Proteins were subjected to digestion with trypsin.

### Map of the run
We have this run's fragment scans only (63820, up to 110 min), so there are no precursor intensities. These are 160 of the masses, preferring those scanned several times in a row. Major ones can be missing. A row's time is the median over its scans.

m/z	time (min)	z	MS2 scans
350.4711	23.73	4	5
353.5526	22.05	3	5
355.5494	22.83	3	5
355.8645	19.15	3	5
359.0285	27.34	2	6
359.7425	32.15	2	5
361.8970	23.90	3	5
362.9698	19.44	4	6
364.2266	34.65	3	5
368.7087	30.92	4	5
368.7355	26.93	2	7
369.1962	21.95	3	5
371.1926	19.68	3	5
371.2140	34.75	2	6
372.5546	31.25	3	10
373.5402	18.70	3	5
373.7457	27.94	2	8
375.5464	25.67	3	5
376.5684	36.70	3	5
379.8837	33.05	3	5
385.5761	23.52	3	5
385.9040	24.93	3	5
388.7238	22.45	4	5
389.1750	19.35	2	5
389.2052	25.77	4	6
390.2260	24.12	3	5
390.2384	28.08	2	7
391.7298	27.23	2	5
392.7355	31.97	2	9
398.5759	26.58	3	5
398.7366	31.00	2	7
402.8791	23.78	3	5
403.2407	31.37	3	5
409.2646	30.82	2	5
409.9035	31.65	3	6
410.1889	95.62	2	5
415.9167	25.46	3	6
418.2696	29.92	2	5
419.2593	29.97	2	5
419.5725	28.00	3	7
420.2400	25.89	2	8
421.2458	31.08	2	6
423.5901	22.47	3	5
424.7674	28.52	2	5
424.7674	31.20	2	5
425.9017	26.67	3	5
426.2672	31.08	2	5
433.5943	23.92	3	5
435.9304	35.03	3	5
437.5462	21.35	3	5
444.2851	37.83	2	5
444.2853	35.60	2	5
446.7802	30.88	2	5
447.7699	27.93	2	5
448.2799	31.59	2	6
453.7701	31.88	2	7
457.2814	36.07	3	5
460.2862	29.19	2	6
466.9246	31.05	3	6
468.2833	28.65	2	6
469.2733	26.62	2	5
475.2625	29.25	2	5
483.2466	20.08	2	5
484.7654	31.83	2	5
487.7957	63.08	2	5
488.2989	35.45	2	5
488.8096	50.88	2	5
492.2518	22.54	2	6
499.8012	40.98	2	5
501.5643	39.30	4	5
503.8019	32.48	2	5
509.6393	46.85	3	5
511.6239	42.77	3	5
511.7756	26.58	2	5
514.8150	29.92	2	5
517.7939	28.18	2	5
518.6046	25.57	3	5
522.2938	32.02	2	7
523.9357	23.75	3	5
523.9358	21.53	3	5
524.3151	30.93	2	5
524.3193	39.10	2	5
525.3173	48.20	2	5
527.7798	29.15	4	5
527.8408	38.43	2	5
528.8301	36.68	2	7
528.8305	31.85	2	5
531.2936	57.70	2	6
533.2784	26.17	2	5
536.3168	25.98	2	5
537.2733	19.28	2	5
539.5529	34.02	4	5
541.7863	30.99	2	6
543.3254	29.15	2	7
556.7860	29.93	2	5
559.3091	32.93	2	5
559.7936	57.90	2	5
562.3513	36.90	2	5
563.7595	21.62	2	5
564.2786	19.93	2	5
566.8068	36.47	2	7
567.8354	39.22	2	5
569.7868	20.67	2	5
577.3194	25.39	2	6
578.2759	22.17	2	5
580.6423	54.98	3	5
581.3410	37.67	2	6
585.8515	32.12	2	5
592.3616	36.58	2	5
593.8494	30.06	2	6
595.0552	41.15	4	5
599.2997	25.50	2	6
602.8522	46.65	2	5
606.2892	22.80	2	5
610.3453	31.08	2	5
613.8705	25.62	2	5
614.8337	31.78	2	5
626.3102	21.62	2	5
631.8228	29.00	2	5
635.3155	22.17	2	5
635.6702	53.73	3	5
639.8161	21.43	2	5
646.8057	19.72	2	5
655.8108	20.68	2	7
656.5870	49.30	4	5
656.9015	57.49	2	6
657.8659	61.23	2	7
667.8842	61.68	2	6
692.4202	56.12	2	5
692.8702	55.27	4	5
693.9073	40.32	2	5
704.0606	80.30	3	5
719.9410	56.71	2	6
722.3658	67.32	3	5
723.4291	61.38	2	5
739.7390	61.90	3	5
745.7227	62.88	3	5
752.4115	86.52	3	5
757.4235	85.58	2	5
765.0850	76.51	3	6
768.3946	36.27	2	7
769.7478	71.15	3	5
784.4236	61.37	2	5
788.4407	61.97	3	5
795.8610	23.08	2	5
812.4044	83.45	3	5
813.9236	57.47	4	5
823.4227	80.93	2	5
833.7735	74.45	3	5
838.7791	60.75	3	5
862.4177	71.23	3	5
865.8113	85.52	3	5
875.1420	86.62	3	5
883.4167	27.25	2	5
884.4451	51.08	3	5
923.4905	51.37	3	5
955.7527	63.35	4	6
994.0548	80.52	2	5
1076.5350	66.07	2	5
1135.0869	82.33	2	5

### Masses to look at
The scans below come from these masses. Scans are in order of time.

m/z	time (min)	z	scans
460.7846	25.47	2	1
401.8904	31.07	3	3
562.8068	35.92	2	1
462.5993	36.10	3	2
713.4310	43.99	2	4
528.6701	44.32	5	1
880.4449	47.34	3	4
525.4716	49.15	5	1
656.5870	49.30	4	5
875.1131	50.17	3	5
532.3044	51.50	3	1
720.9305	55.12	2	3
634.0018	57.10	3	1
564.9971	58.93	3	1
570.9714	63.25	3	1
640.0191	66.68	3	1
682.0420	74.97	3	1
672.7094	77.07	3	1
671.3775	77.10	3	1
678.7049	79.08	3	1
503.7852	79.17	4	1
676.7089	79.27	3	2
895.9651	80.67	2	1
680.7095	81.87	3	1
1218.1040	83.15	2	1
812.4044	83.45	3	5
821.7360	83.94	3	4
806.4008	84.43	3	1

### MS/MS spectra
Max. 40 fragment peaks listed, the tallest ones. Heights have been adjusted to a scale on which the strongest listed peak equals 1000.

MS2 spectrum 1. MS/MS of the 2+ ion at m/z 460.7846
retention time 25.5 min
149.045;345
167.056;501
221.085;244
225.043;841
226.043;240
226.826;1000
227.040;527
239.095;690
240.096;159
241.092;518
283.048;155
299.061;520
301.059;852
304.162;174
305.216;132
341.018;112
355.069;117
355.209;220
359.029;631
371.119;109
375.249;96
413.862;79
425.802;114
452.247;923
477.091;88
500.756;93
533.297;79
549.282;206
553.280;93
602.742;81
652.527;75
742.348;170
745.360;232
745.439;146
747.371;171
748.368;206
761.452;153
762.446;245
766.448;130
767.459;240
Fragment assignments: nothing assigned
Candidates: unidentified

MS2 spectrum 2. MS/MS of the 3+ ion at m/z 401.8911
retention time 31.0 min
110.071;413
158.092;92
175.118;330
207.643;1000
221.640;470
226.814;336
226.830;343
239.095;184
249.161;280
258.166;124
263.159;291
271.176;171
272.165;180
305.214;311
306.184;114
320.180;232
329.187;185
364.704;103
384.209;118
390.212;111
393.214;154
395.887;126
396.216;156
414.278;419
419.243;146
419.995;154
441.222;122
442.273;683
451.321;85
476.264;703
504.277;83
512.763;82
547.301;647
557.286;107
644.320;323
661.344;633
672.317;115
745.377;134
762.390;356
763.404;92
Fragment assignments: 175.12 is y1+ | 419.24 is y3+ | 476.26 is y4+ | 547.30 is y5+ | 661.34 is y6+ | 762.39 is y7+ | 442.27 is b1+ | 221.64 is b1++ | 272.17 is b2++ | 329.19 is b3++ | 364.70 is b4++ | 393.21 is b5++ | 158.09 is y1-NH3+ | 271.18 is y2-NH3+ | 644.32 is y6-NH3+ | 263.16 is b2-H2O++ | 320.18 is b3-H2O++ | 384.21 is b5-H2O++ | 414.28 is a1+ | 395.89 is prec-H2O+++ | 396.22 is prec-NH3+++ | 110.07 is H immonium | 305.21 is intact tag
Candidates:
* [TMTpro]-HTNAGMLR - 99%

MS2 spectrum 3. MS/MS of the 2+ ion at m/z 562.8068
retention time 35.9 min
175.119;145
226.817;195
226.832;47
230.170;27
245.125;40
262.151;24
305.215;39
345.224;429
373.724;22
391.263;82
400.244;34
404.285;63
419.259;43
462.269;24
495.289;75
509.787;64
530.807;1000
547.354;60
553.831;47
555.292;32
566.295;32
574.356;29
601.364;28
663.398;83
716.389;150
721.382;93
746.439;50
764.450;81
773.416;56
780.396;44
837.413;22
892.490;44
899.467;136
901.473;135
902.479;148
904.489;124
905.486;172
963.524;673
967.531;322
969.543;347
Fragment assignments: 175.12 is y1+ | 345.22 is y3+ | 419.26 is b1+ | 566.30 is b2+ | 780.40 is b4+ | 837.41 is b5+ | 601.36 is b3-CH4SO+ | 716.39 is b4-CH4SO+ | 773.42 is b5-CH4SO+ | 391.26 is a1+ | 530.81 is prec-CH4SO++ | 305.22 is intact tag
Candidates:
* [TMTpro]-NM[Oxidation]VDGIR - 98%
Probable second peptide in the scan: [TMTpro]-VSTATVSR (2+, m/z 562.83): 262.15 is y2+ | 462.27 is y4+ | 663.40 is b4+ | 721.38 is y7+ | 764.45 is b5+

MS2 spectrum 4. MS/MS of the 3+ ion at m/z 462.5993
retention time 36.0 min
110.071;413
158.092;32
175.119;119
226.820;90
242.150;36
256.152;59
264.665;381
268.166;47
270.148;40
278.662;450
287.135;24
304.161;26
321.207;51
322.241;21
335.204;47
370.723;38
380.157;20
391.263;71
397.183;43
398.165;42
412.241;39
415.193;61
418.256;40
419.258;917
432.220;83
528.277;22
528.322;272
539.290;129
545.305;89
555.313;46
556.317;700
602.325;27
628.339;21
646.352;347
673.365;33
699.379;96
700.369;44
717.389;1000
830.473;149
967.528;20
Fragment assignments: 175.12 is y1+ | 304.16 is y2+ | 432.22 is y3+ | 545.31 is y4+ | 646.35 is y5+ | 717.39 is y6+ | 830.47 is y7+ | 967.53 is y8+ | 419.26 is b1+ | 556.32 is b2+ | 278.66 is b2++ | 335.20 is b3++ | 370.72 is b4++ | 158.09 is y1-NH3+ | 287.14 is y2-NH3+ | 415.19 is y3-NH3+ | 528.28 is y4-NH3+ | 628.34 is y5-H2O+ | 699.38 is y6-H2O+ | 700.37 is y6-NH3+ | 539.29 is b2-NH3+ | 270.15 is b2-NH3++ | 412.24 is b5-H2O++ | 391.26 is a1+ | 528.32 is a2+ | 242.15 is LQ internal | 110.07 is H immonium
Candidates:
* [TMTpro]-NHIATLQER - 99%

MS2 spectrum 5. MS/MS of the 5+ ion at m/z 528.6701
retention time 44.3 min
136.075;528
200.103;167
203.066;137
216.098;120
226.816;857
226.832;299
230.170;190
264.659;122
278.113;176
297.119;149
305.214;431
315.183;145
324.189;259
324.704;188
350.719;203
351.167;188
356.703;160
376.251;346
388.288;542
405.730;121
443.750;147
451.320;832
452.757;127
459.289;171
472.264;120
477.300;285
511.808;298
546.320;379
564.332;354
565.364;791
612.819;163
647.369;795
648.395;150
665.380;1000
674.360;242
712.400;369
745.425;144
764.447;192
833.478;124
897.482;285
Fragment assignments: 451.32 is y1+ | 565.36 is y2+ | 712.40 is y3+ | 356.70 is y3++ | 897.48 is y5+ | 376.25 is b1+ | 477.30 is b2+ | 564.33 is b3+ | 665.38 is b4+ | 764.45 is b5+ | 324.70 is y3-CH4SO++ | 833.48 is y5-CH4SO+ | 459.29 is b2-H2O+ | 546.32 is b3-H2O+ | 647.37 is b4-H2O+ | 200.10 is AQ internal | 203.07 is SD internal | 216.10 is QS internal | 278.11 is GGY internal | 136.08 is Y immonium | 305.21 is intact tag
Candidates:
* [TMTpro]-ATSTVTGGYAQSDAQGQM[Oxidation]NK[TMTpro] - 90%

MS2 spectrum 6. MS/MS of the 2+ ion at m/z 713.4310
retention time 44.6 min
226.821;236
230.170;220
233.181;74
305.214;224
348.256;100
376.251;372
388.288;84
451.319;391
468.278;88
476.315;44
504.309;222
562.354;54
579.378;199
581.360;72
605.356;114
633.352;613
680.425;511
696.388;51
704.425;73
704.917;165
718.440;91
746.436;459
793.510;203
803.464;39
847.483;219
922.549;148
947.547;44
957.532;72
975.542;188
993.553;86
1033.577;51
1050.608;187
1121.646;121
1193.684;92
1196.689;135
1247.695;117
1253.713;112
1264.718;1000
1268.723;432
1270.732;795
Fragment assignments: 451.32 is y1+ | 579.38 is y2+ | 680.43 is y3+ | 793.51 is y4+ | 922.55 is y5+ | 1050.61 is y6+ | 376.25 is b1+ | 504.31 is b2+ | 633.35 is b3+ | 746.44 is b4+ | 847.48 is b5+ | 975.54 is b6+ | 562.35 is y2-NH3+ | 1033.58 is y6-NH3+ | 957.53 is b6-H2O+ | 348.26 is a1+ | 476.32 is a2+ | 605.36 is a3+ | 718.44 is a4+ | 947.55 is a6+ | 704.43 is prec-H2O++ | 704.92 is prec-NH3++ | 305.21 is intact tag
Candidates:
* [TMTpro]-AQEITQK[TMTpro] - 99%

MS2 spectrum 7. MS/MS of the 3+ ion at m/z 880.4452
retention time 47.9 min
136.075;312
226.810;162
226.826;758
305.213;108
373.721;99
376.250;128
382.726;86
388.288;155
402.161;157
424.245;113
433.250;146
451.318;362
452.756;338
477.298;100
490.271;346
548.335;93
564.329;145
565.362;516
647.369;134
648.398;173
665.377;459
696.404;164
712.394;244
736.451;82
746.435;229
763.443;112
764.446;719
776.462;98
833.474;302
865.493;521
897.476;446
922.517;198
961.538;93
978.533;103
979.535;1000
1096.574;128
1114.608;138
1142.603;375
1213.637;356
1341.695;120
Same neutral mass as scan 5, in a different charge state, but 4 min later. Recurring here: scan 5's b2+, b3+, b4+, b5+, y1+, y2+, y3+ and y5+.
Fragment assignments: 451.32 is y1+ | 565.36 is y2+ | 712.39 is y3+ | 897.48 is y5+ | 1096.57 is y7+ | 376.25 is b1+ | 477.30 is b2+ | 564.33 is b3+ | 665.38 is b4+ | 764.45 is b5+ | 865.49 is b6+ | 922.52 is b7+ | 979.54 is b8+ | 1142.60 is b9+ | 1213.64 is b10+ | 1341.70 is b11+ | 548.34 is y2-NH3+ | 648.40 is y3-CH4SO+ | 776.46 is y4-CH4SO+ | 833.47 is y5-CH4SO+ | 961.54 is y6-CH4SO+ | 647.37 is b4-H2O+ | 746.44 is b5-H2O+ | 736.45 is a5+ | 1114.61 is a9+ | 402.16 is AQSD internal | 136.08 is Y immonium | 305.21 is intact tag
Candidates:
* [TMTpro]-ATSTVTGGYAQSDAQGQM[Oxidation]NK[TMTpro] - 99%

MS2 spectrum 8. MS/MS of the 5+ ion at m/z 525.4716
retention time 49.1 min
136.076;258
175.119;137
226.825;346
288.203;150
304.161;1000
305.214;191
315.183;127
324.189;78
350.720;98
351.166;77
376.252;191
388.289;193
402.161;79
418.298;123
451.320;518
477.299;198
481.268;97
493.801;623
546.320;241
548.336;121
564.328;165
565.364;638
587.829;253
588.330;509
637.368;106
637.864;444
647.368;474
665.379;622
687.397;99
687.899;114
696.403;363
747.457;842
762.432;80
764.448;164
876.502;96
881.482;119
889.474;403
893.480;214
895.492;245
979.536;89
Against scan 7, the neutral mass is about 15.99 Da lighter. Shared peaks include that scan's b1+, b2+, b3+, b4+, b5+, b8+, y1+ and y2+. Shifted by that mass: scan 7's y3+ to 696.40, y5+ to 881.48.
Fragment assignments: 451.32 is y1+ | 565.36 is y2+ | 696.40 is y3+ | 881.48 is y5+ | 376.25 is b1+ | 477.30 is b2+ | 564.33 is b3+ | 665.38 is b4+ | 764.45 is b5+ | 979.54 is b8+ | 548.34 is y2-NH3+ | 546.32 is b3-H2O+ | 647.37 is b4-H2O+ | 402.16 is AQSD internal | 136.08 is Y immonium | 305.21 is intact tag
Candidates:
* [TMTpro]-ATSTVTGGYAQSDAQGQMNK[TMTpro] - 99%

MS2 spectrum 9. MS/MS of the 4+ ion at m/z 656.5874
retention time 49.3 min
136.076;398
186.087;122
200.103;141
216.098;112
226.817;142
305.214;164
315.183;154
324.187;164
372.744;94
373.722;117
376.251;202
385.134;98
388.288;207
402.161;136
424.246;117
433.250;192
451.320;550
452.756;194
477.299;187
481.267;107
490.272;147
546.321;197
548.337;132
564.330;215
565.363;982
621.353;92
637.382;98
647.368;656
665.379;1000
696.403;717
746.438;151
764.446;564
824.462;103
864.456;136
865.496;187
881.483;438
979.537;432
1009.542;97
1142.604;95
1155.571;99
The same neutral mass as scan 8, in a different charge state and at about the same time. The peaks in common include that scan's b3+, b4+, b5+, b8+, y1+, y2+, y3+ and y5+.
Fragment assignments: 451.32 is y1+ | 565.36 is y2+ | 696.40 is y3+ | 824.46 is y4+ | 881.48 is y5+ | 1009.54 is y6+ | 376.25 is b1+ | 477.30 is b2+ | 564.33 is b3+ | 665.38 is b4+ | 764.45 is b5+ | 865.50 is b6+ | 979.54 is b8+ | 1142.60 is b9+ | 548.34 is y2-NH3+ | 864.46 is y5-NH3+ | 546.32 is b3-H2O+ | 647.37 is b4-H2O+ | 746.44 is b5-H2O+ | 637.38 is a4+ | 186.09 is QG internal | 200.10 is AQ internal | 216.10 is QS internal | 402.16 is AQSD internal | 136.08 is Y immonium | 305.21 is intact tag
Candidates:
* [TMTpro]-ATSTVTGGYAQSDAQGQMNK[TMTpro] - 99%

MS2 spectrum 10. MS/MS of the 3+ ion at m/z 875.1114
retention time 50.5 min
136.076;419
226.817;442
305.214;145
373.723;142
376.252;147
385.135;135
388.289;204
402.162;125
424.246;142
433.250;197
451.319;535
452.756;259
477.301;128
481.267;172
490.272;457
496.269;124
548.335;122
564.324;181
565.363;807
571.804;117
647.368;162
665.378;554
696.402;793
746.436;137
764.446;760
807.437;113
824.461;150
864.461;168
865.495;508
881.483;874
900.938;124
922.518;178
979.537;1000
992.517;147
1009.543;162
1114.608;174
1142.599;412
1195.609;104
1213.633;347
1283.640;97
The same neutral mass as scan 9, at another charge. Recurring here: scan 9's b8+, b9+, y1+, y2+, y3+, y4+, y5+ and y6+.
Fragment assignments: 451.32 is y1+ | 565.36 is y2+ | 696.40 is y3+ | 824.46 is y4+ | 881.48 is y5+ | 1009.54 is y6+ | 1195.61 is y8+ | 376.25 is b1+ | 477.30 is b2+ | 665.38 is b4+ | 764.45 is b5+ | 865.50 is b6+ | 922.52 is b7+ | 979.54 is b8+ | 1142.60 is b9+ | 1213.63 is b10+ | 548.34 is y2-NH3+ | 807.44 is y4-NH3+ | 864.46 is y5-NH3+ | 992.52 is y6-NH3+ | 647.37 is b4-H2O+ | 746.44 is b5-H2O+ | 1114.61 is a9+ | 402.16 is AQSD internal | 136.08 is Y immonium | 305.21 is intact tag
Candidates:
* [TMTpro]-ATSTVTGGYAQSDAQGQMNK[TMTpro] - 99%

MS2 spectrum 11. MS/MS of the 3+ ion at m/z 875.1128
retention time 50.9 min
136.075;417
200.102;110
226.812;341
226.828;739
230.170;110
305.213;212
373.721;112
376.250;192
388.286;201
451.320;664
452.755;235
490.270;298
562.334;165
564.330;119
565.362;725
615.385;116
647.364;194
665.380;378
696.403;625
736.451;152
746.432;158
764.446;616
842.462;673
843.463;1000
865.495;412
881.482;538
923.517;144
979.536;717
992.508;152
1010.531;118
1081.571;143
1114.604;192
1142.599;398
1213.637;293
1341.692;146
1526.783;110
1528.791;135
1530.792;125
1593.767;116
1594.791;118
Same neutral mass as scan 9, at another charge, but 2 min later. The peaks in common include that scan's b5+, b6+, b8+, b9+, y1+, y2+, y3+ and y5+.
Fragment assignments: 451.32 is y1+ | 565.36 is y2+ | 696.40 is y3+ | 881.48 is y5+ | 376.25 is b1+ | 564.33 is b3+ | 665.38 is b4+ | 764.45 is b5+ | 865.50 is b6+ | 979.54 is b8+ | 1142.60 is b9+ | 1213.64 is b10+ | 1341.69 is b11+ | 992.51 is y6-NH3+ | 647.36 is b4-H2O+ | 746.43 is b5-H2O+ | 736.45 is a5+ | 1114.60 is a9+ | 200.10 is AQ internal | 136.08 is Y immonium | 305.21 is intact tag
Candidates:
* [TMTpro]-ATSTVTGGYAQSDAQGQMNK[TMTpro] - 99%

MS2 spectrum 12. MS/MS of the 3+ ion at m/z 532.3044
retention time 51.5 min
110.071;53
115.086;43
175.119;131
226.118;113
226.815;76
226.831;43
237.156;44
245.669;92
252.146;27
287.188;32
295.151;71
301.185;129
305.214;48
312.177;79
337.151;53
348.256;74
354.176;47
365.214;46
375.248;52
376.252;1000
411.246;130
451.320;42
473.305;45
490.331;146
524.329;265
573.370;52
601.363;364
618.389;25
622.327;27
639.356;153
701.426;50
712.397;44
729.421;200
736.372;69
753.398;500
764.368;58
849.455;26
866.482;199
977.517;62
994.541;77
Fragment assignments: 175.12 is y1+ | 312.18 is y2+ | 411.25 is y3+ | 524.33 is y4+ | 639.36 is y5+ | 753.40 is y6+ | 866.48 is y7+ | 994.54 is y8+ | 376.25 is b1+ | 473.31 is b2+ | 601.36 is b3+ | 729.42 is b4+ | 295.15 is y2-NH3+ | 622.33 is y5-NH3+ | 736.37 is y6-NH3+ | 849.46 is y7-NH3+ | 977.52 is y8-NH3+ | 712.40 is b4-NH3+ | 348.26 is a1+ | 573.37 is a3+ | 701.43 is a4+ | 226.12 is PQ internal | 354.18 is PQQ internal | 110.07 is H immonium | 305.21 is intact tag
Candidates:
* [TMTpro]-APQQINDIVHR - 99%

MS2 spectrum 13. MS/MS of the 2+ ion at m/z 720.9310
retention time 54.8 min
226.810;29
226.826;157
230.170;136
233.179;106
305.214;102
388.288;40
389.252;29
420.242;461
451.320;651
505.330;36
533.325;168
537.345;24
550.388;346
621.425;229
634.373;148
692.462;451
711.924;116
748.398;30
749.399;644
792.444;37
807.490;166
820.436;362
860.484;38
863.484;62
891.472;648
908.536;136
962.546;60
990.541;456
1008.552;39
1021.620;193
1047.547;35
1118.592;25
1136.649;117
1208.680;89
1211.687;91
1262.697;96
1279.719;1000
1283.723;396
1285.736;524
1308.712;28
Fragment assignments: 451.32 is y1+ | 550.39 is y2+ | 621.43 is y3+ | 692.46 is y4+ | 807.49 is y5+ | 908.54 is y6+ | 1021.62 is y7+ | 420.24 is b1+ | 533.33 is b2+ | 634.37 is b3+ | 749.40 is b4+ | 820.44 is b5+ | 891.47 is b6+ | 990.54 is b7+ | 505.33 is a2+ | 792.44 is a5+ | 863.48 is a6+ | 962.55 is a7+ | 711.92 is prec-H2O++ | 305.21 is intact tag
Candidates:
* [TMTpro]-DLTDAAVK[TMTpro] - 99%

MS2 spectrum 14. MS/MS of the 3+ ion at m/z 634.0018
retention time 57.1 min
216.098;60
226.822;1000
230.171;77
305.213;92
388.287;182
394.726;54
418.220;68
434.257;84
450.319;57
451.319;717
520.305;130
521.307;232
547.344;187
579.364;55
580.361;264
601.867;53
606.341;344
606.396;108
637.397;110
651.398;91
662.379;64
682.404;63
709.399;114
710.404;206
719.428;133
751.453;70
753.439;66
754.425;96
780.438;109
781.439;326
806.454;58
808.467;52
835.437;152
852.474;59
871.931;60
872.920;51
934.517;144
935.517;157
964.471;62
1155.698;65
Fragment assignments: 451.32 is y1+ | 637.40 is y2+ | 751.45 is y3+ | 808.47 is y4+ | 835.44 is b4+ | 418.22 is b4++ | 964.47 is b5+ | 662.38 is NK[TMTpro]D internal | 305.21 is intact tag
Candidates:
* [Acetyl]-MNK[TMTpro]DEAGGNWK[TMTpro] - 99%
Probable second peptide in the scan: [TMTpro]-ATEISQISNAEK[TMTpro] (3+, m/z 633.69): 580.36 is y2+ | 606.34 is b3+ | 651.40 is y3+ | 719.43 is b4+ | 852.47 is y5+ | 934.52 is b6+

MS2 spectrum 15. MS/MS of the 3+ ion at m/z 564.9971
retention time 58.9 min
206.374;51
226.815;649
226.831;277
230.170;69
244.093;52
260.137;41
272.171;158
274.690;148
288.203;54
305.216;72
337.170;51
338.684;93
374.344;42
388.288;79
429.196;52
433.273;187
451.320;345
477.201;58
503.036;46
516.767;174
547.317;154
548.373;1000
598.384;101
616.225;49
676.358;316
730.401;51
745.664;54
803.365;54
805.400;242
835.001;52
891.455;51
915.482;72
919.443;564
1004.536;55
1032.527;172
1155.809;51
Fragment assignments: 451.32 is y1+ | 548.37 is y2+ | 274.69 is y2++ | 433.27 is b1+ | 547.32 is b2+ | 676.36 is b3+ | 805.40 is b4+ | 919.44 is b5+ | 1032.53 is b6+ | 891.46 is a5+ | 1004.54 is a6+ | 244.09 is NE internal | 305.22 is intact tag
Candidates:
* [TMTpro]-QNEENLLPK[TMTpro] - 99%

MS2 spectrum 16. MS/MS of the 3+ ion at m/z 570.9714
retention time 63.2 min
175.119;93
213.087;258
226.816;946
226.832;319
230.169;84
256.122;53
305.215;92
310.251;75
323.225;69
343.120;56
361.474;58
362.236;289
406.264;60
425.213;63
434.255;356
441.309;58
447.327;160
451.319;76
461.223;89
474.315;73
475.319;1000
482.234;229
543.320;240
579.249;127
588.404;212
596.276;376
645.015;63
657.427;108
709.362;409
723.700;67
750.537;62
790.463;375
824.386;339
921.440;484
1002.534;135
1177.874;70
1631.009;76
Fragment assignments: 175.12 is y1+ | 425.21 is y3+ | 482.23 is y4+ | 596.28 is y5+ | 709.36 is y6+ | 824.39 is y7+ | 921.44 is y8+ | 461.22 is y8++ | 362.24 is b1+ | 475.32 is b2+ | 588.40 is b3+ | 790.46 is b5+ | 1002.53 is b7+ | 579.25 is y5-NH3+ | 657.43 is b4-H2O+ | 447.33 is a2+ | 213.09 is DP internal | 305.22 is intact tag
Candidates:
* [TMTpro]-GLISDPDLNGSYR - 99%

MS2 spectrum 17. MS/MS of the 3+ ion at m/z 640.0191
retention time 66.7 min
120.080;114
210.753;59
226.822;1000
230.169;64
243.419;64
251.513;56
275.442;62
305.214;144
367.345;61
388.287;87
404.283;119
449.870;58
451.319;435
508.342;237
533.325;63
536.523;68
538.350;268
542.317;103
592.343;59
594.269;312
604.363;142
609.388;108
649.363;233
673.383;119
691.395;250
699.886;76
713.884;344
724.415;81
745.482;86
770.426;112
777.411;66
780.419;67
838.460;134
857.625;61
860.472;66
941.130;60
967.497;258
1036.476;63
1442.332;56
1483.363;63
Fragment assignments: 451.32 is y1+ | 538.35 is y2+ | 609.39 is y3+ | 724.42 is y4+ | 404.28 is b1+ | 533.33 is b2+ | 604.36 is b3+ | 691.40 is b4+ | 838.46 is b5+ | 967.50 is b6+ | 673.38 is b4-H2O+ | 120.08 is F immonium | 305.21 is intact tag
Candidates:
* [TMTpro]-VEASFELNDASK[TMTpro] - 99%

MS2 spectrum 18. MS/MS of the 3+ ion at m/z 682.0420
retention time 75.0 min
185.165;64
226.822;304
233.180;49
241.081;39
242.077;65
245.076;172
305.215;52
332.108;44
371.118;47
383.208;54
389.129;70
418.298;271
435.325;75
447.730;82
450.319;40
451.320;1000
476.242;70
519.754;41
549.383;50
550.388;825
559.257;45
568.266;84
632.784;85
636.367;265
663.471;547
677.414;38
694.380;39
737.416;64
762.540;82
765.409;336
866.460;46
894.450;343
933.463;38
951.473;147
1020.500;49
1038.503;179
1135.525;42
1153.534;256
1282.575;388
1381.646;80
Fragment assignments: 451.32 is y1+ | 550.39 is y2+ | 663.47 is y3+ | 762.54 is y4+ | 418.30 is b1+ | 636.37 is b2+ | 765.41 is b3+ | 894.45 is b4+ | 951.47 is b5+ | 1038.50 is b6+ | 1153.53 is b7+ | 1282.58 is b8+ | 1381.65 is b9+ | 933.46 is b5-H2O+ | 1020.50 is b6-H2O+ | 1135.53 is b7-H2O+ | 737.42 is a3+ | 866.46 is a4+ | 245.08 is DE internal | 332.11 is SDE internal | 389.13 is EGSD internal | 305.22 is intact tag
Candidates:
* [TMTpro]-IW[Dioxidation]EEGSDEVLVK[TMTpro] - 90%

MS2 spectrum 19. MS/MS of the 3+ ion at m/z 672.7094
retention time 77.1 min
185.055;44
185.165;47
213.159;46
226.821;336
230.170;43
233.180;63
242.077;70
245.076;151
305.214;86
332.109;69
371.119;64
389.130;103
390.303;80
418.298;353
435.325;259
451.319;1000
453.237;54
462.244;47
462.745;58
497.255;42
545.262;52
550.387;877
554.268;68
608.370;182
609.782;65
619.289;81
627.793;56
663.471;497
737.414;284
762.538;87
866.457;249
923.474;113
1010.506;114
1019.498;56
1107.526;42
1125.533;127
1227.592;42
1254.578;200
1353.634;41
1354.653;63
Against scan 18, this peptide measures about 28.00 Da lighter. Recurring here: that scan's b1+, y1+, y2+, y3+ and y4+. Moved by the same mass: that scan's b2+ to 608.37, b3+ to 737.41, b4+ to 866.46, b5+ to 923.47, b6+ to 1010.51.
Fragment assignments: 451.32 is y1+ | 550.39 is y2+ | 663.47 is y3+ | 762.54 is y4+ | 418.30 is b1+ | 608.37 is b2+ | 737.41 is b3+ | 866.46 is b4+ | 923.47 is b5+ | 1010.51 is b6+ | 1125.53 is b7+ | 1254.58 is b8+ | 1353.63 is b9+ | 1107.53 is b7-H2O+ | 390.30 is a1+ | 185.17 is VL-CO internal | 213.16 is VL internal | 245.08 is DE internal | 332.11 is SDE internal | 389.13 is EGSD internal | 305.21 is intact tag
Candidates:
* [TMTpro]-IW[Trp->Kynurenin]EEGSDEVLVK[TMTpro] - 90%

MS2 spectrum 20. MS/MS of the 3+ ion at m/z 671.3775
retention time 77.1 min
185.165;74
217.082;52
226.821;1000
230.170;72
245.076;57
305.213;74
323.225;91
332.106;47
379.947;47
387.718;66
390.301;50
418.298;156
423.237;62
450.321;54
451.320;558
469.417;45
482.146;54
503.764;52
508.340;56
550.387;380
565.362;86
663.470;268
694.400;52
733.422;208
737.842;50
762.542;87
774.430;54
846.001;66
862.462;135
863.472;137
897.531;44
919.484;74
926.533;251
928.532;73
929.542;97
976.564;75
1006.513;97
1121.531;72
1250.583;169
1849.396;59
Against scan 19, the neutral mass is about 4.00 Da lighter. Recurring here: scan 19's b1+, y1+, y2+, y3+ and y4+. Shifted by that mass: that scan's b3+ to 733.42, b4+ to 862.46, b5+ to 919.48, b6+ to 1006.51, b7+ to 1121.53.
Fragment assignments: 451.32 is y1+ | 550.39 is y2+ | 663.47 is y3+ | 762.54 is y4+ | 418.30 is b1+ | 733.42 is b3+ | 862.46 is b4+ | 919.48 is b5+ | 1006.51 is b6+ | 1121.53 is b7+ | 1250.58 is b8+ | 390.30 is a1+ | 217.08 is DE-CO internal | 245.08 is DE internal | 332.11 is SDE internal | 305.21 is intact tag
Candidates:
* [TMTpro]-IWEEGSDEVLVK[TMTpro] - 99%
Probable second peptide in the scan: [TMTpro]-ASEISALIVEEGGK[TMTpro] (3+, m/z 671.06): 508.34 is y2+ | 565.36 is y3+ | 694.40 is y4+ | 863.47 is b6+ | 976.56 is b7+

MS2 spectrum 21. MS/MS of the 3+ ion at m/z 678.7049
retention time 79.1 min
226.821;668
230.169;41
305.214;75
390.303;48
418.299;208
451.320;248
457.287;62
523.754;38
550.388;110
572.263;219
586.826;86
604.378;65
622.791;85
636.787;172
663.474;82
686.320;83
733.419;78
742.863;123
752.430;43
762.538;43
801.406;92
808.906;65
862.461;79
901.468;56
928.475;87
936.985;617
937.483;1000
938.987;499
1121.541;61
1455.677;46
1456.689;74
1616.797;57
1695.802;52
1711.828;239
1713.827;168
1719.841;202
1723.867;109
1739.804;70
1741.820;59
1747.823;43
Compared with scan 20, this peptide measures about 21.98 Da heavier. Recurring here: scan 20's b1+, b3+, b4+, b7+, y1+, y2+, y3+ and y4+.
Fragment assignments: 451.32 is y1+ | 550.39 is y2+ | 663.47 is y3+ | 762.54 is y4+ | 457.29 is y5++ | 586.83 is y8++ | 1616.80 is y11+ | 808.91 is y11++ | 418.30 is b1+ | 604.38 is b2+ | 733.42 is b3+ | 862.46 is b4+ | 1121.54 is b7+ | 901.47 is b5-H2O+ | 390.30 is a1+ | 305.21 is intact tag
Candidates:
* [TMTpro]-IWEEGSDEVLVK[TMTpro] with a sodium ion in place of a proton (+21.982 Da) (unlocalised) - 90%

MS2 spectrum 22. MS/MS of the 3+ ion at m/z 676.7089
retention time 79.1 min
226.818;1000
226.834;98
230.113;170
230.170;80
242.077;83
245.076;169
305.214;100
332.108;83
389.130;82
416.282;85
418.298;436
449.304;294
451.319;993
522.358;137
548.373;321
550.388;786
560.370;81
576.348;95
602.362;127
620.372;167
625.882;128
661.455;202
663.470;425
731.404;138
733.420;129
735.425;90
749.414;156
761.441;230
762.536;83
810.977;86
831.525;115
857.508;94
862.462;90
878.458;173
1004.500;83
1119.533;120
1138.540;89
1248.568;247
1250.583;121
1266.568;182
Compared with scan 20, the neutral mass is about 15.99 Da heavier. The peaks in common include that scan's b1+, y1+, y2+, y3+ and y4+. Moved by the same mass: scan 20's b3+ to 749.41, b4+ to 878.46, b8+ to 1266.57.
Fragment assignments: 451.32 is y1+ | 550.39 is y2+ | 663.47 is y3+ | 762.54 is y4+ | 418.30 is b1+ | 620.37 is b2+ | 749.41 is b3+ | 878.46 is b4+ | 1266.57 is b8+ | 602.36 is b2-H2O+ | 731.40 is b3-H2O+ | 1004.50 is b6-H2O+ | 1119.53 is b7-H2O+ | 1248.57 is b8-H2O+ | 245.08 is DE internal | 332.11 is SDE internal | 389.13 is EGSD internal | 305.21 is intact tag
Candidates:
* [TMTpro]-IW[Oxidation]EEGSDEVLVK[TMTpro] - 90%

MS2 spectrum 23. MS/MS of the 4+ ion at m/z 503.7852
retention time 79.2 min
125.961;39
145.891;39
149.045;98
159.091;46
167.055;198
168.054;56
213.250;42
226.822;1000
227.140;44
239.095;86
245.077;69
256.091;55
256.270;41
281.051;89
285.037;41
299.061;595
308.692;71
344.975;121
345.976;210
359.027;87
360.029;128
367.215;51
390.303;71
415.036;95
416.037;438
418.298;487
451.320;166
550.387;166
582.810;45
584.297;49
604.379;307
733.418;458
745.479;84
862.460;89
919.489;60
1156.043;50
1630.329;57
The same neutral mass as scan 20, at another charge, but 2 min later. The peaks in common include scan 20's b1+, b3+, b4+, b5+, y1+ and y2+.
Fragment assignments: 451.32 is y1+ | 550.39 is y2+ | 418.30 is b1+ | 604.38 is b2+ | 733.42 is b3+ | 862.46 is b4+ | 919.49 is b5+ | 390.30 is a1+ | 159.09 is W immonium
Candidates:
* [TMTpro]-IWEEGSDEVLVK[TMTpro] - 99%

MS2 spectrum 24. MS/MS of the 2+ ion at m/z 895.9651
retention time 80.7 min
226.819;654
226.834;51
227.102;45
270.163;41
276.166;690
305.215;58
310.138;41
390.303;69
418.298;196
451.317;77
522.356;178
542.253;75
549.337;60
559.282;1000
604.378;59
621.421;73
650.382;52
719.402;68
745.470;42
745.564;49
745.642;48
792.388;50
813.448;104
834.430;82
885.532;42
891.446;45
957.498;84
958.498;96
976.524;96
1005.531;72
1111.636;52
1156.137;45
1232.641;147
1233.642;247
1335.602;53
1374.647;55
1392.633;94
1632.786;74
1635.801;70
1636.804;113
Fragment assignments: 276.17 is y2+ | 559.28 is y5+ | 957.50 is y9+ | 418.30 is b1+ | 604.38 is b2+ | 719.40 is b3+ | 834.43 is b4+ | 891.45 is b5+ | 1232.64 is b8+ | 542.25 is y5-NH3+ | 390.30 is a1+ | 305.22 is intact tag | 958.50 is y9+ isotope
Candidates:
* [TMTpro]-LWDDGIIDPADTR - 60%
* [TMTpro]-IWDDGIIDPADTR - 35%
These differ only by I and L, which have the same mass.

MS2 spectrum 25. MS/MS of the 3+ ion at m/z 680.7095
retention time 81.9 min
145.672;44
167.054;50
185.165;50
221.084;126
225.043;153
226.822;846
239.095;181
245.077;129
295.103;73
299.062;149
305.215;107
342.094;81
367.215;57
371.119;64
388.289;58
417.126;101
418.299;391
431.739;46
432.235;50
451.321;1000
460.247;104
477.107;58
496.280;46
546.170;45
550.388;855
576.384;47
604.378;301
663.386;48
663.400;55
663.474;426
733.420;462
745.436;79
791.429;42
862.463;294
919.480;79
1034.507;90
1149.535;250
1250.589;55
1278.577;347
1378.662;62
Relative to scan 23, this peptide measures about 27.99 Da heavier. The peaks in common include scan 23's b1+, b2+, b3+, b4+, b5+, y1+ and y2+.
Fragment assignments: 451.32 is y1+ | 550.39 is y2+ | 663.47 is y3+ | 418.30 is b1+ | 604.38 is b2+ | 733.42 is b3+ | 862.46 is b4+ | 919.48 is b5+ | 1034.51 is b6+ | 1149.54 is b7+ | 1278.58 is b8+ | 576.38 is a2+ | 1250.59 is a8+ | 245.08 is DE internal | 417.13 is EGS[Formyl]D internal | 305.22 is intact tag
Candidates:
* [TMTpro]-IWEEGS[Formyl]DEVLVK[TMTpro] - 90%

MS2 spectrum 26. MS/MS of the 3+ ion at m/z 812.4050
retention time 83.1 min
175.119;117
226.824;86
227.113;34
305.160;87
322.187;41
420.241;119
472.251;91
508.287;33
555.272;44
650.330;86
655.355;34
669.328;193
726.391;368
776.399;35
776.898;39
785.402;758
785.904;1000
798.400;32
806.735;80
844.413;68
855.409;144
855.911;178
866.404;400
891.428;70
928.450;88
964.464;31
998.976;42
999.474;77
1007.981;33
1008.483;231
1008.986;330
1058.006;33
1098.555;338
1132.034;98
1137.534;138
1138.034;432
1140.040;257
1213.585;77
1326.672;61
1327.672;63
Fragment assignments: 175.12 is y1+ | 322.19 is y2+ | 508.29 is y4+ | 655.36 is y5+ | 726.39 is y6+ | 928.45 is y8+ | 1098.56 is y10+ | 1213.59 is y11+ | 1326.67 is y12+ | 785.40 is y14++ | 1008.48 is y18++ | 420.24 is b1+ | 650.33 is b3+ | 866.40 is b5+ | 555.27 is b7++ | 669.33 is b9++ | 855.41 is b13++ | 964.46 is b15++ | 1007.98 is b16++ | 305.16 is y2-NH3+ | 776.40 is y14-H2O++ | 998.98 is b16-H2O++ | 999.47 is b16-NH3++ | 806.74 is prec-NH3+++ | 472.25 is DSRL internal | 776.90 is y14-H2O++ isotope | 785.90 is y14++ isotope | 855.91 is b13++ isotope | 1008.99 is y18++ isotope | 1327.67 is y12+ isotope
Candidates:
* [TMTpro]-DTETDSRLDGLSDAFSVFR - 99%

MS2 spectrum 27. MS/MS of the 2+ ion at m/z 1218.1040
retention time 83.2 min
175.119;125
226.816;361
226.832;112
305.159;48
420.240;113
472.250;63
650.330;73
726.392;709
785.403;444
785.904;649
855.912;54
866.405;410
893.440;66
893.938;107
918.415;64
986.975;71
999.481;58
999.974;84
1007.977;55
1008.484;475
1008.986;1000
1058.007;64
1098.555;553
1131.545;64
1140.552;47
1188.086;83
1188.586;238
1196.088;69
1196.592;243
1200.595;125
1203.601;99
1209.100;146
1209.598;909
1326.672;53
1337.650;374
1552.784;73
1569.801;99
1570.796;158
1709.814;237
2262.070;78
The same neutral mass as scan 26, in a different charge state and at about the same time. Recurring here: that scan's b5+, b16++, y1+, y6+, y10+, y12+, y14++ and y18++.
Fragment assignments: 175.12 is y1+ | 726.39 is y6+ | 1098.56 is y10+ | 1326.67 is y12+ | 1569.80 is y14+ | 785.40 is y14++ | 893.44 is y16++ | 1008.48 is y18++ | 420.24 is b1+ | 650.33 is b3+ | 866.41 is b5+ | 1337.65 is b9+ | 1709.81 is b13+ | 1007.98 is b16++ | 305.16 is y2-NH3+ | 1552.78 is y14-NH3+ | 999.97 is y18-NH3++ | 1209.10 is prec-H2O++ | 1209.60 is prec-NH3++ | 472.25 is DSRL internal | 785.90 is y14++ isotope | 893.94 is y16++ isotope | 1008.99 is y18++ isotope | 1570.80 is y14+ isotope
Candidates:
* [TMTpro]-DTETDSRLDGLSDAFSVFR - 90%

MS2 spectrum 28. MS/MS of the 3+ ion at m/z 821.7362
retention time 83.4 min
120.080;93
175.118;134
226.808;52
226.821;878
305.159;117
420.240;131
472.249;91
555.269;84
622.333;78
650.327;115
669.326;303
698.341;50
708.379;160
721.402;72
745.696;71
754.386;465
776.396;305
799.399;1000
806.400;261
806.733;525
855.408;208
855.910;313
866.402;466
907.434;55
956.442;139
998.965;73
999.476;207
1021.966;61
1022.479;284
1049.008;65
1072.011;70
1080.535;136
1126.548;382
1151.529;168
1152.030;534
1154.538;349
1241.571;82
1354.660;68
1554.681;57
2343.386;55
Relative to scan 27, the neutral mass is about 27.99 Da heavier. Recurring here: scan 27's b1+, b3+, b5+ and y1+. Moved by the same mass, divided by the ion's charge: scan 27's b16++ to 1021.97, y6+ to 754.39, y10+ to 1126.55, y12+ to 1354.66, y14++ to 799.40.
Fragment assignments: 175.12 is y1+ | 754.39 is y6+ | 956.44 is y8+ | 1126.55 is y10+ | 1241.57 is y11+ | 1354.66 is y12+ | 799.40 is y14++ | 907.43 is y16++ | 1022.48 is y18++ | 420.24 is b1+ | 650.33 is b3+ | 866.40 is b5+ | 555.27 is b7++ | 669.33 is b9++ | 855.41 is b13++ | 1021.97 is b16++ | 305.16 is y2-NH3+ | 622.33 is a3+ | 472.25 is DSRL internal | 120.08 is F immonium | 855.91 is b13++ isotope
Candidates:
* [TMTpro]-DTETDSRLDGLSDAFS[Formyl]VFR - 85%

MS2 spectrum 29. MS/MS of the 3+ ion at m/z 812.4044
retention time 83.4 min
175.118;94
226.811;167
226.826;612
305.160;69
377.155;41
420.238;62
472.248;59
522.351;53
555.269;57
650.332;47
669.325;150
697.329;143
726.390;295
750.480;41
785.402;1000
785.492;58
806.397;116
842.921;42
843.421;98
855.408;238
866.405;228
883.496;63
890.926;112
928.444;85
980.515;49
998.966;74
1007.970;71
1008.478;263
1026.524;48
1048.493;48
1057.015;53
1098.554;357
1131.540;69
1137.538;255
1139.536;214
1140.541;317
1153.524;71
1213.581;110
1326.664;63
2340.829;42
The same precursor as scan 26 and at about the same time. Shared peaks include that scan's y1+, y6+, y8+, y10+, y11+, y12+, y14++ and y18++.
Fragment assignments: 175.12 is y1+ | 726.39 is y6+ | 928.44 is y8+ | 1098.55 is y10+ | 1213.58 is y11+ | 1326.66 is y12+ | 785.40 is y14++ | 842.92 is y15++ | 1008.48 is y18++ | 420.24 is b1+ | 650.33 is b3+ | 866.41 is b5+ | 555.27 is b7++ | 669.33 is b9++ | 855.41 is b13++ | 890.93 is b14++ | 1007.97 is b16++ | 305.16 is y2-NH3+ | 998.97 is b16-H2O++ | 806.40 is prec-H2O+++ | 472.25 is DSRL internal
Candidates:
* [TMTpro]-DTETDSRLDGLSDAFSVFR - 99%

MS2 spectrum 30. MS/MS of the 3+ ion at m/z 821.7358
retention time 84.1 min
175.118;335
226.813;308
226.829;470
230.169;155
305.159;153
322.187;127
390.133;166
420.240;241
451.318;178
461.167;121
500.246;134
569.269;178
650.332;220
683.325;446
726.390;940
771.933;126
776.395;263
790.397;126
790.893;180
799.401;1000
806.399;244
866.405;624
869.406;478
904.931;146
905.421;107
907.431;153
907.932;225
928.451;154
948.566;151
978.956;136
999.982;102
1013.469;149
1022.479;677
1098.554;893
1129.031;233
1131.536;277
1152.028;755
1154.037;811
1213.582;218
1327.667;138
Same precursor as scan 28. A modification may sit on another residue here, which would move the fragments between the two sites. The peaks in common include that scan's b1+, b3+, b5+, y1+, y14++, y16++ and y18++.
Fragment assignments: 175.12 is y1+ | 322.19 is y2+ | 726.39 is y6+ | 928.45 is y8+ | 1098.55 is y10+ | 1213.58 is y11+ | 799.40 is y14++ | 907.43 is y16++ | 1022.48 is y18++ | 420.24 is b1+ | 650.33 is b3+ | 866.41 is b5+ | 569.27 is b7++ | 683.33 is b9++ | 869.41 is b13++ | 904.93 is b14++ | 305.16 is y2-NH3+ | 790.40 is y14-H2O++ | 790.89 is y14-NH3++ | 1013.47 is b16-NH3++ | 500.25 is DS[Formyl]RL internal | 907.93 is y16++ isotope
Candidates:
* [TMTpro]-DTETDS[Formyl]RLDGLSDAFSVFR - 90%

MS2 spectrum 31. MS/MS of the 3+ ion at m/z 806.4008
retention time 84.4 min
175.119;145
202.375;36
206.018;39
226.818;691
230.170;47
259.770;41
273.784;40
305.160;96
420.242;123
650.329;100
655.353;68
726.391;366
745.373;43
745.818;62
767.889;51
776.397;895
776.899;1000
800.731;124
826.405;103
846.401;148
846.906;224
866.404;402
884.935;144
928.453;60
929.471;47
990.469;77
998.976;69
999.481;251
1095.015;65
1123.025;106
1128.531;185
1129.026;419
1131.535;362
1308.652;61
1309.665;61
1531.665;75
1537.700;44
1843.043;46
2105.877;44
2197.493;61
Compared with scan 29, the neutral mass is about 18.01 Da lighter. Recurring here: scan 29's b1+, b3+, b5+, y1+, y6+ and y8+. Shifted by that mass, divided by the ion's charge: scan 29's b13++ to 846.40, b16++ to 998.98, y12+ to 1308.65, y14++ to 776.40, y18++ to 999.48.
Fragment assignments: 175.12 is y1+ | 655.35 is y5+ | 726.39 is y6+ | 928.45 is y8+ | 1308.65 is y12+ | 776.40 is y14++ | 999.48 is y18++ | 420.24 is b1+ | 650.33 is b3+ | 866.40 is b5+ | 745.37 is b11++ | 846.40 is b13++ | 998.98 is b16++ | 305.16 is y2-NH3+ | 767.89 is y14-NH3++ | 990.47 is b16-NH3++ | 800.73 is prec-NH3+++ | 776.90 is y14++ isotope | 846.91 is b13++ isotope | 1309.67 is y12+ isotope
Candidates:
* [TMTpro]-DTETDSRLD[Dehydrated]GLSDAFSVFR - 75%
* [TMTpro]-DTETDS[Dehydrated]RLDGLSDAFSVFR - 10%
Localization is not certain.

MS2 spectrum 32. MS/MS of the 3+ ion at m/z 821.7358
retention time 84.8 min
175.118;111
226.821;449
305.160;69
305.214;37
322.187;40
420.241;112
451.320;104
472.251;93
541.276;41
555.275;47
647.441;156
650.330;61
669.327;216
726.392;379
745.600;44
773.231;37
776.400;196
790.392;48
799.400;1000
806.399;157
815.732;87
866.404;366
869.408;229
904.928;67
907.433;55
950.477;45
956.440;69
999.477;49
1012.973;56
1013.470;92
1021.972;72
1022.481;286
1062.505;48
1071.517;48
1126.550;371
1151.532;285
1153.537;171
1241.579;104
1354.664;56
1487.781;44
The same precursor as scan 30. A modification may sit on another residue here, which would move the fragments between the two sites. The peaks in common include scan 30's b13++, b14++, y1+, y2+, y6+, y14++, y16++ and y18++.
Fragment assignments: 175.12 is y1+ | 322.19 is y2+ | 726.39 is y6+ | 956.44 is y8+ | 1126.55 is y10+ | 1241.58 is y11+ | 1354.66 is y12+ | 799.40 is y14++ | 907.43 is y16++ | 1022.48 is y18++ | 420.24 is b1+ | 650.33 is b3+ | 866.40 is b5+ | 555.28 is b7++ | 669.33 is b9++ | 869.41 is b13++ | 904.93 is b14++ | 1021.97 is b16++ | 1071.52 is b17++ | 305.16 is y2-NH3+ | 790.39 is y14-H2O++ | 1012.97 is b16-H2O++ | 1013.47 is b16-NH3++ | 1062.51 is b17-H2O++ | 815.73 is prec-H2O+++ | 472.25 is DSRL internal | 305.21 is intact tag
Candidates:
* [TMTpro]-DTETDSRLDGLS[Formyl]DAFSVFR - 90%

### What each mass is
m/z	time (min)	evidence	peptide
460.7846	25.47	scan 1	not assigned
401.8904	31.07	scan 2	[TMTpro]-HTNAGMLR
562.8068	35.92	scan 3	[TMTpro]-NM[Oxidation]VDGIR
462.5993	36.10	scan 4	[TMTpro]-NHIATLQER
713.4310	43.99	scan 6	[TMTpro]-AQEITQK[TMTpro]
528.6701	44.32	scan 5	[TMTpro]-ATSTVTGGYAQSDAQGQM[Oxidation]NK[TMTpro]
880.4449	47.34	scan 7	[TMTpro]-ATSTVTGGYAQSDAQGQM[Oxidation]NK[TMTpro]
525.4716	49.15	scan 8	[TMTpro]-ATSTVTGGYAQSDAQGQMNK[TMTpro]
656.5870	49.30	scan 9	[TMTpro]-ATSTVTGGYAQSDAQGQMNK[TMTpro]
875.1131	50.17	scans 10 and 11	[TMTpro]-ATSTVTGGYAQSDAQGQMNK[TMTpro]
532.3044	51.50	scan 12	[TMTpro]-APQQINDIVHR
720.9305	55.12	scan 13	[TMTpro]-DLTDAAVK[TMTpro]
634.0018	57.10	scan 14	[Acetyl]-MNK[TMTpro]DEAGGNWK[TMTpro]
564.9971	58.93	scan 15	[TMTpro]-QNEENLLPK[TMTpro]
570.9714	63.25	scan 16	[TMTpro]-GLISDPDLNGSYR
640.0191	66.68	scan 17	[TMTpro]-VEASFELNDASK[TMTpro]
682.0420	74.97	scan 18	[TMTpro]-IW[Dioxidation]EEGSDEVLVK[TMTpro]
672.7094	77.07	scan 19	[TMTpro]-IW[Trp->Kynurenin]EEGSDEVLVK[TMTpro]
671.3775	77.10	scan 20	[TMTpro]-IWEEGSDEVLVK[TMTpro]
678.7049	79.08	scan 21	[TMTpro]-IWEEGSDEVLVK[TMTpro] and a sodium ion in place of a proton (+21.982 Da), position not fixed by the fragments
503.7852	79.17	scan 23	[TMTpro]-IWEEGSDEVLVK[TMTpro]
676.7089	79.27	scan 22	[TMTpro]-IW[Oxidation]EEGSDEVLVK[TMTpro]
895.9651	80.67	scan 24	[TMTpro]-LWDDGIIDPADTR (I or L uncertain)
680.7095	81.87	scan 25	[TMTpro]-IWEEGS[Formyl]DEVLVK[TMTpro]
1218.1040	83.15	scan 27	[TMTpro]-DTETDSRLDGLSDAFSVFR
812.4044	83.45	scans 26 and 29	[TMTpro]-DTETDSRLDGLSDAFSVFR
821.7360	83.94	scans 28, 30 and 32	[TMTpro]-DTETDSRLDGLS[Formyl]DAFSVFR
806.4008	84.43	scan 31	[TMTpro]-DTETDSRLD[Dehydrated]GLSDAFSVFR (site uncertain)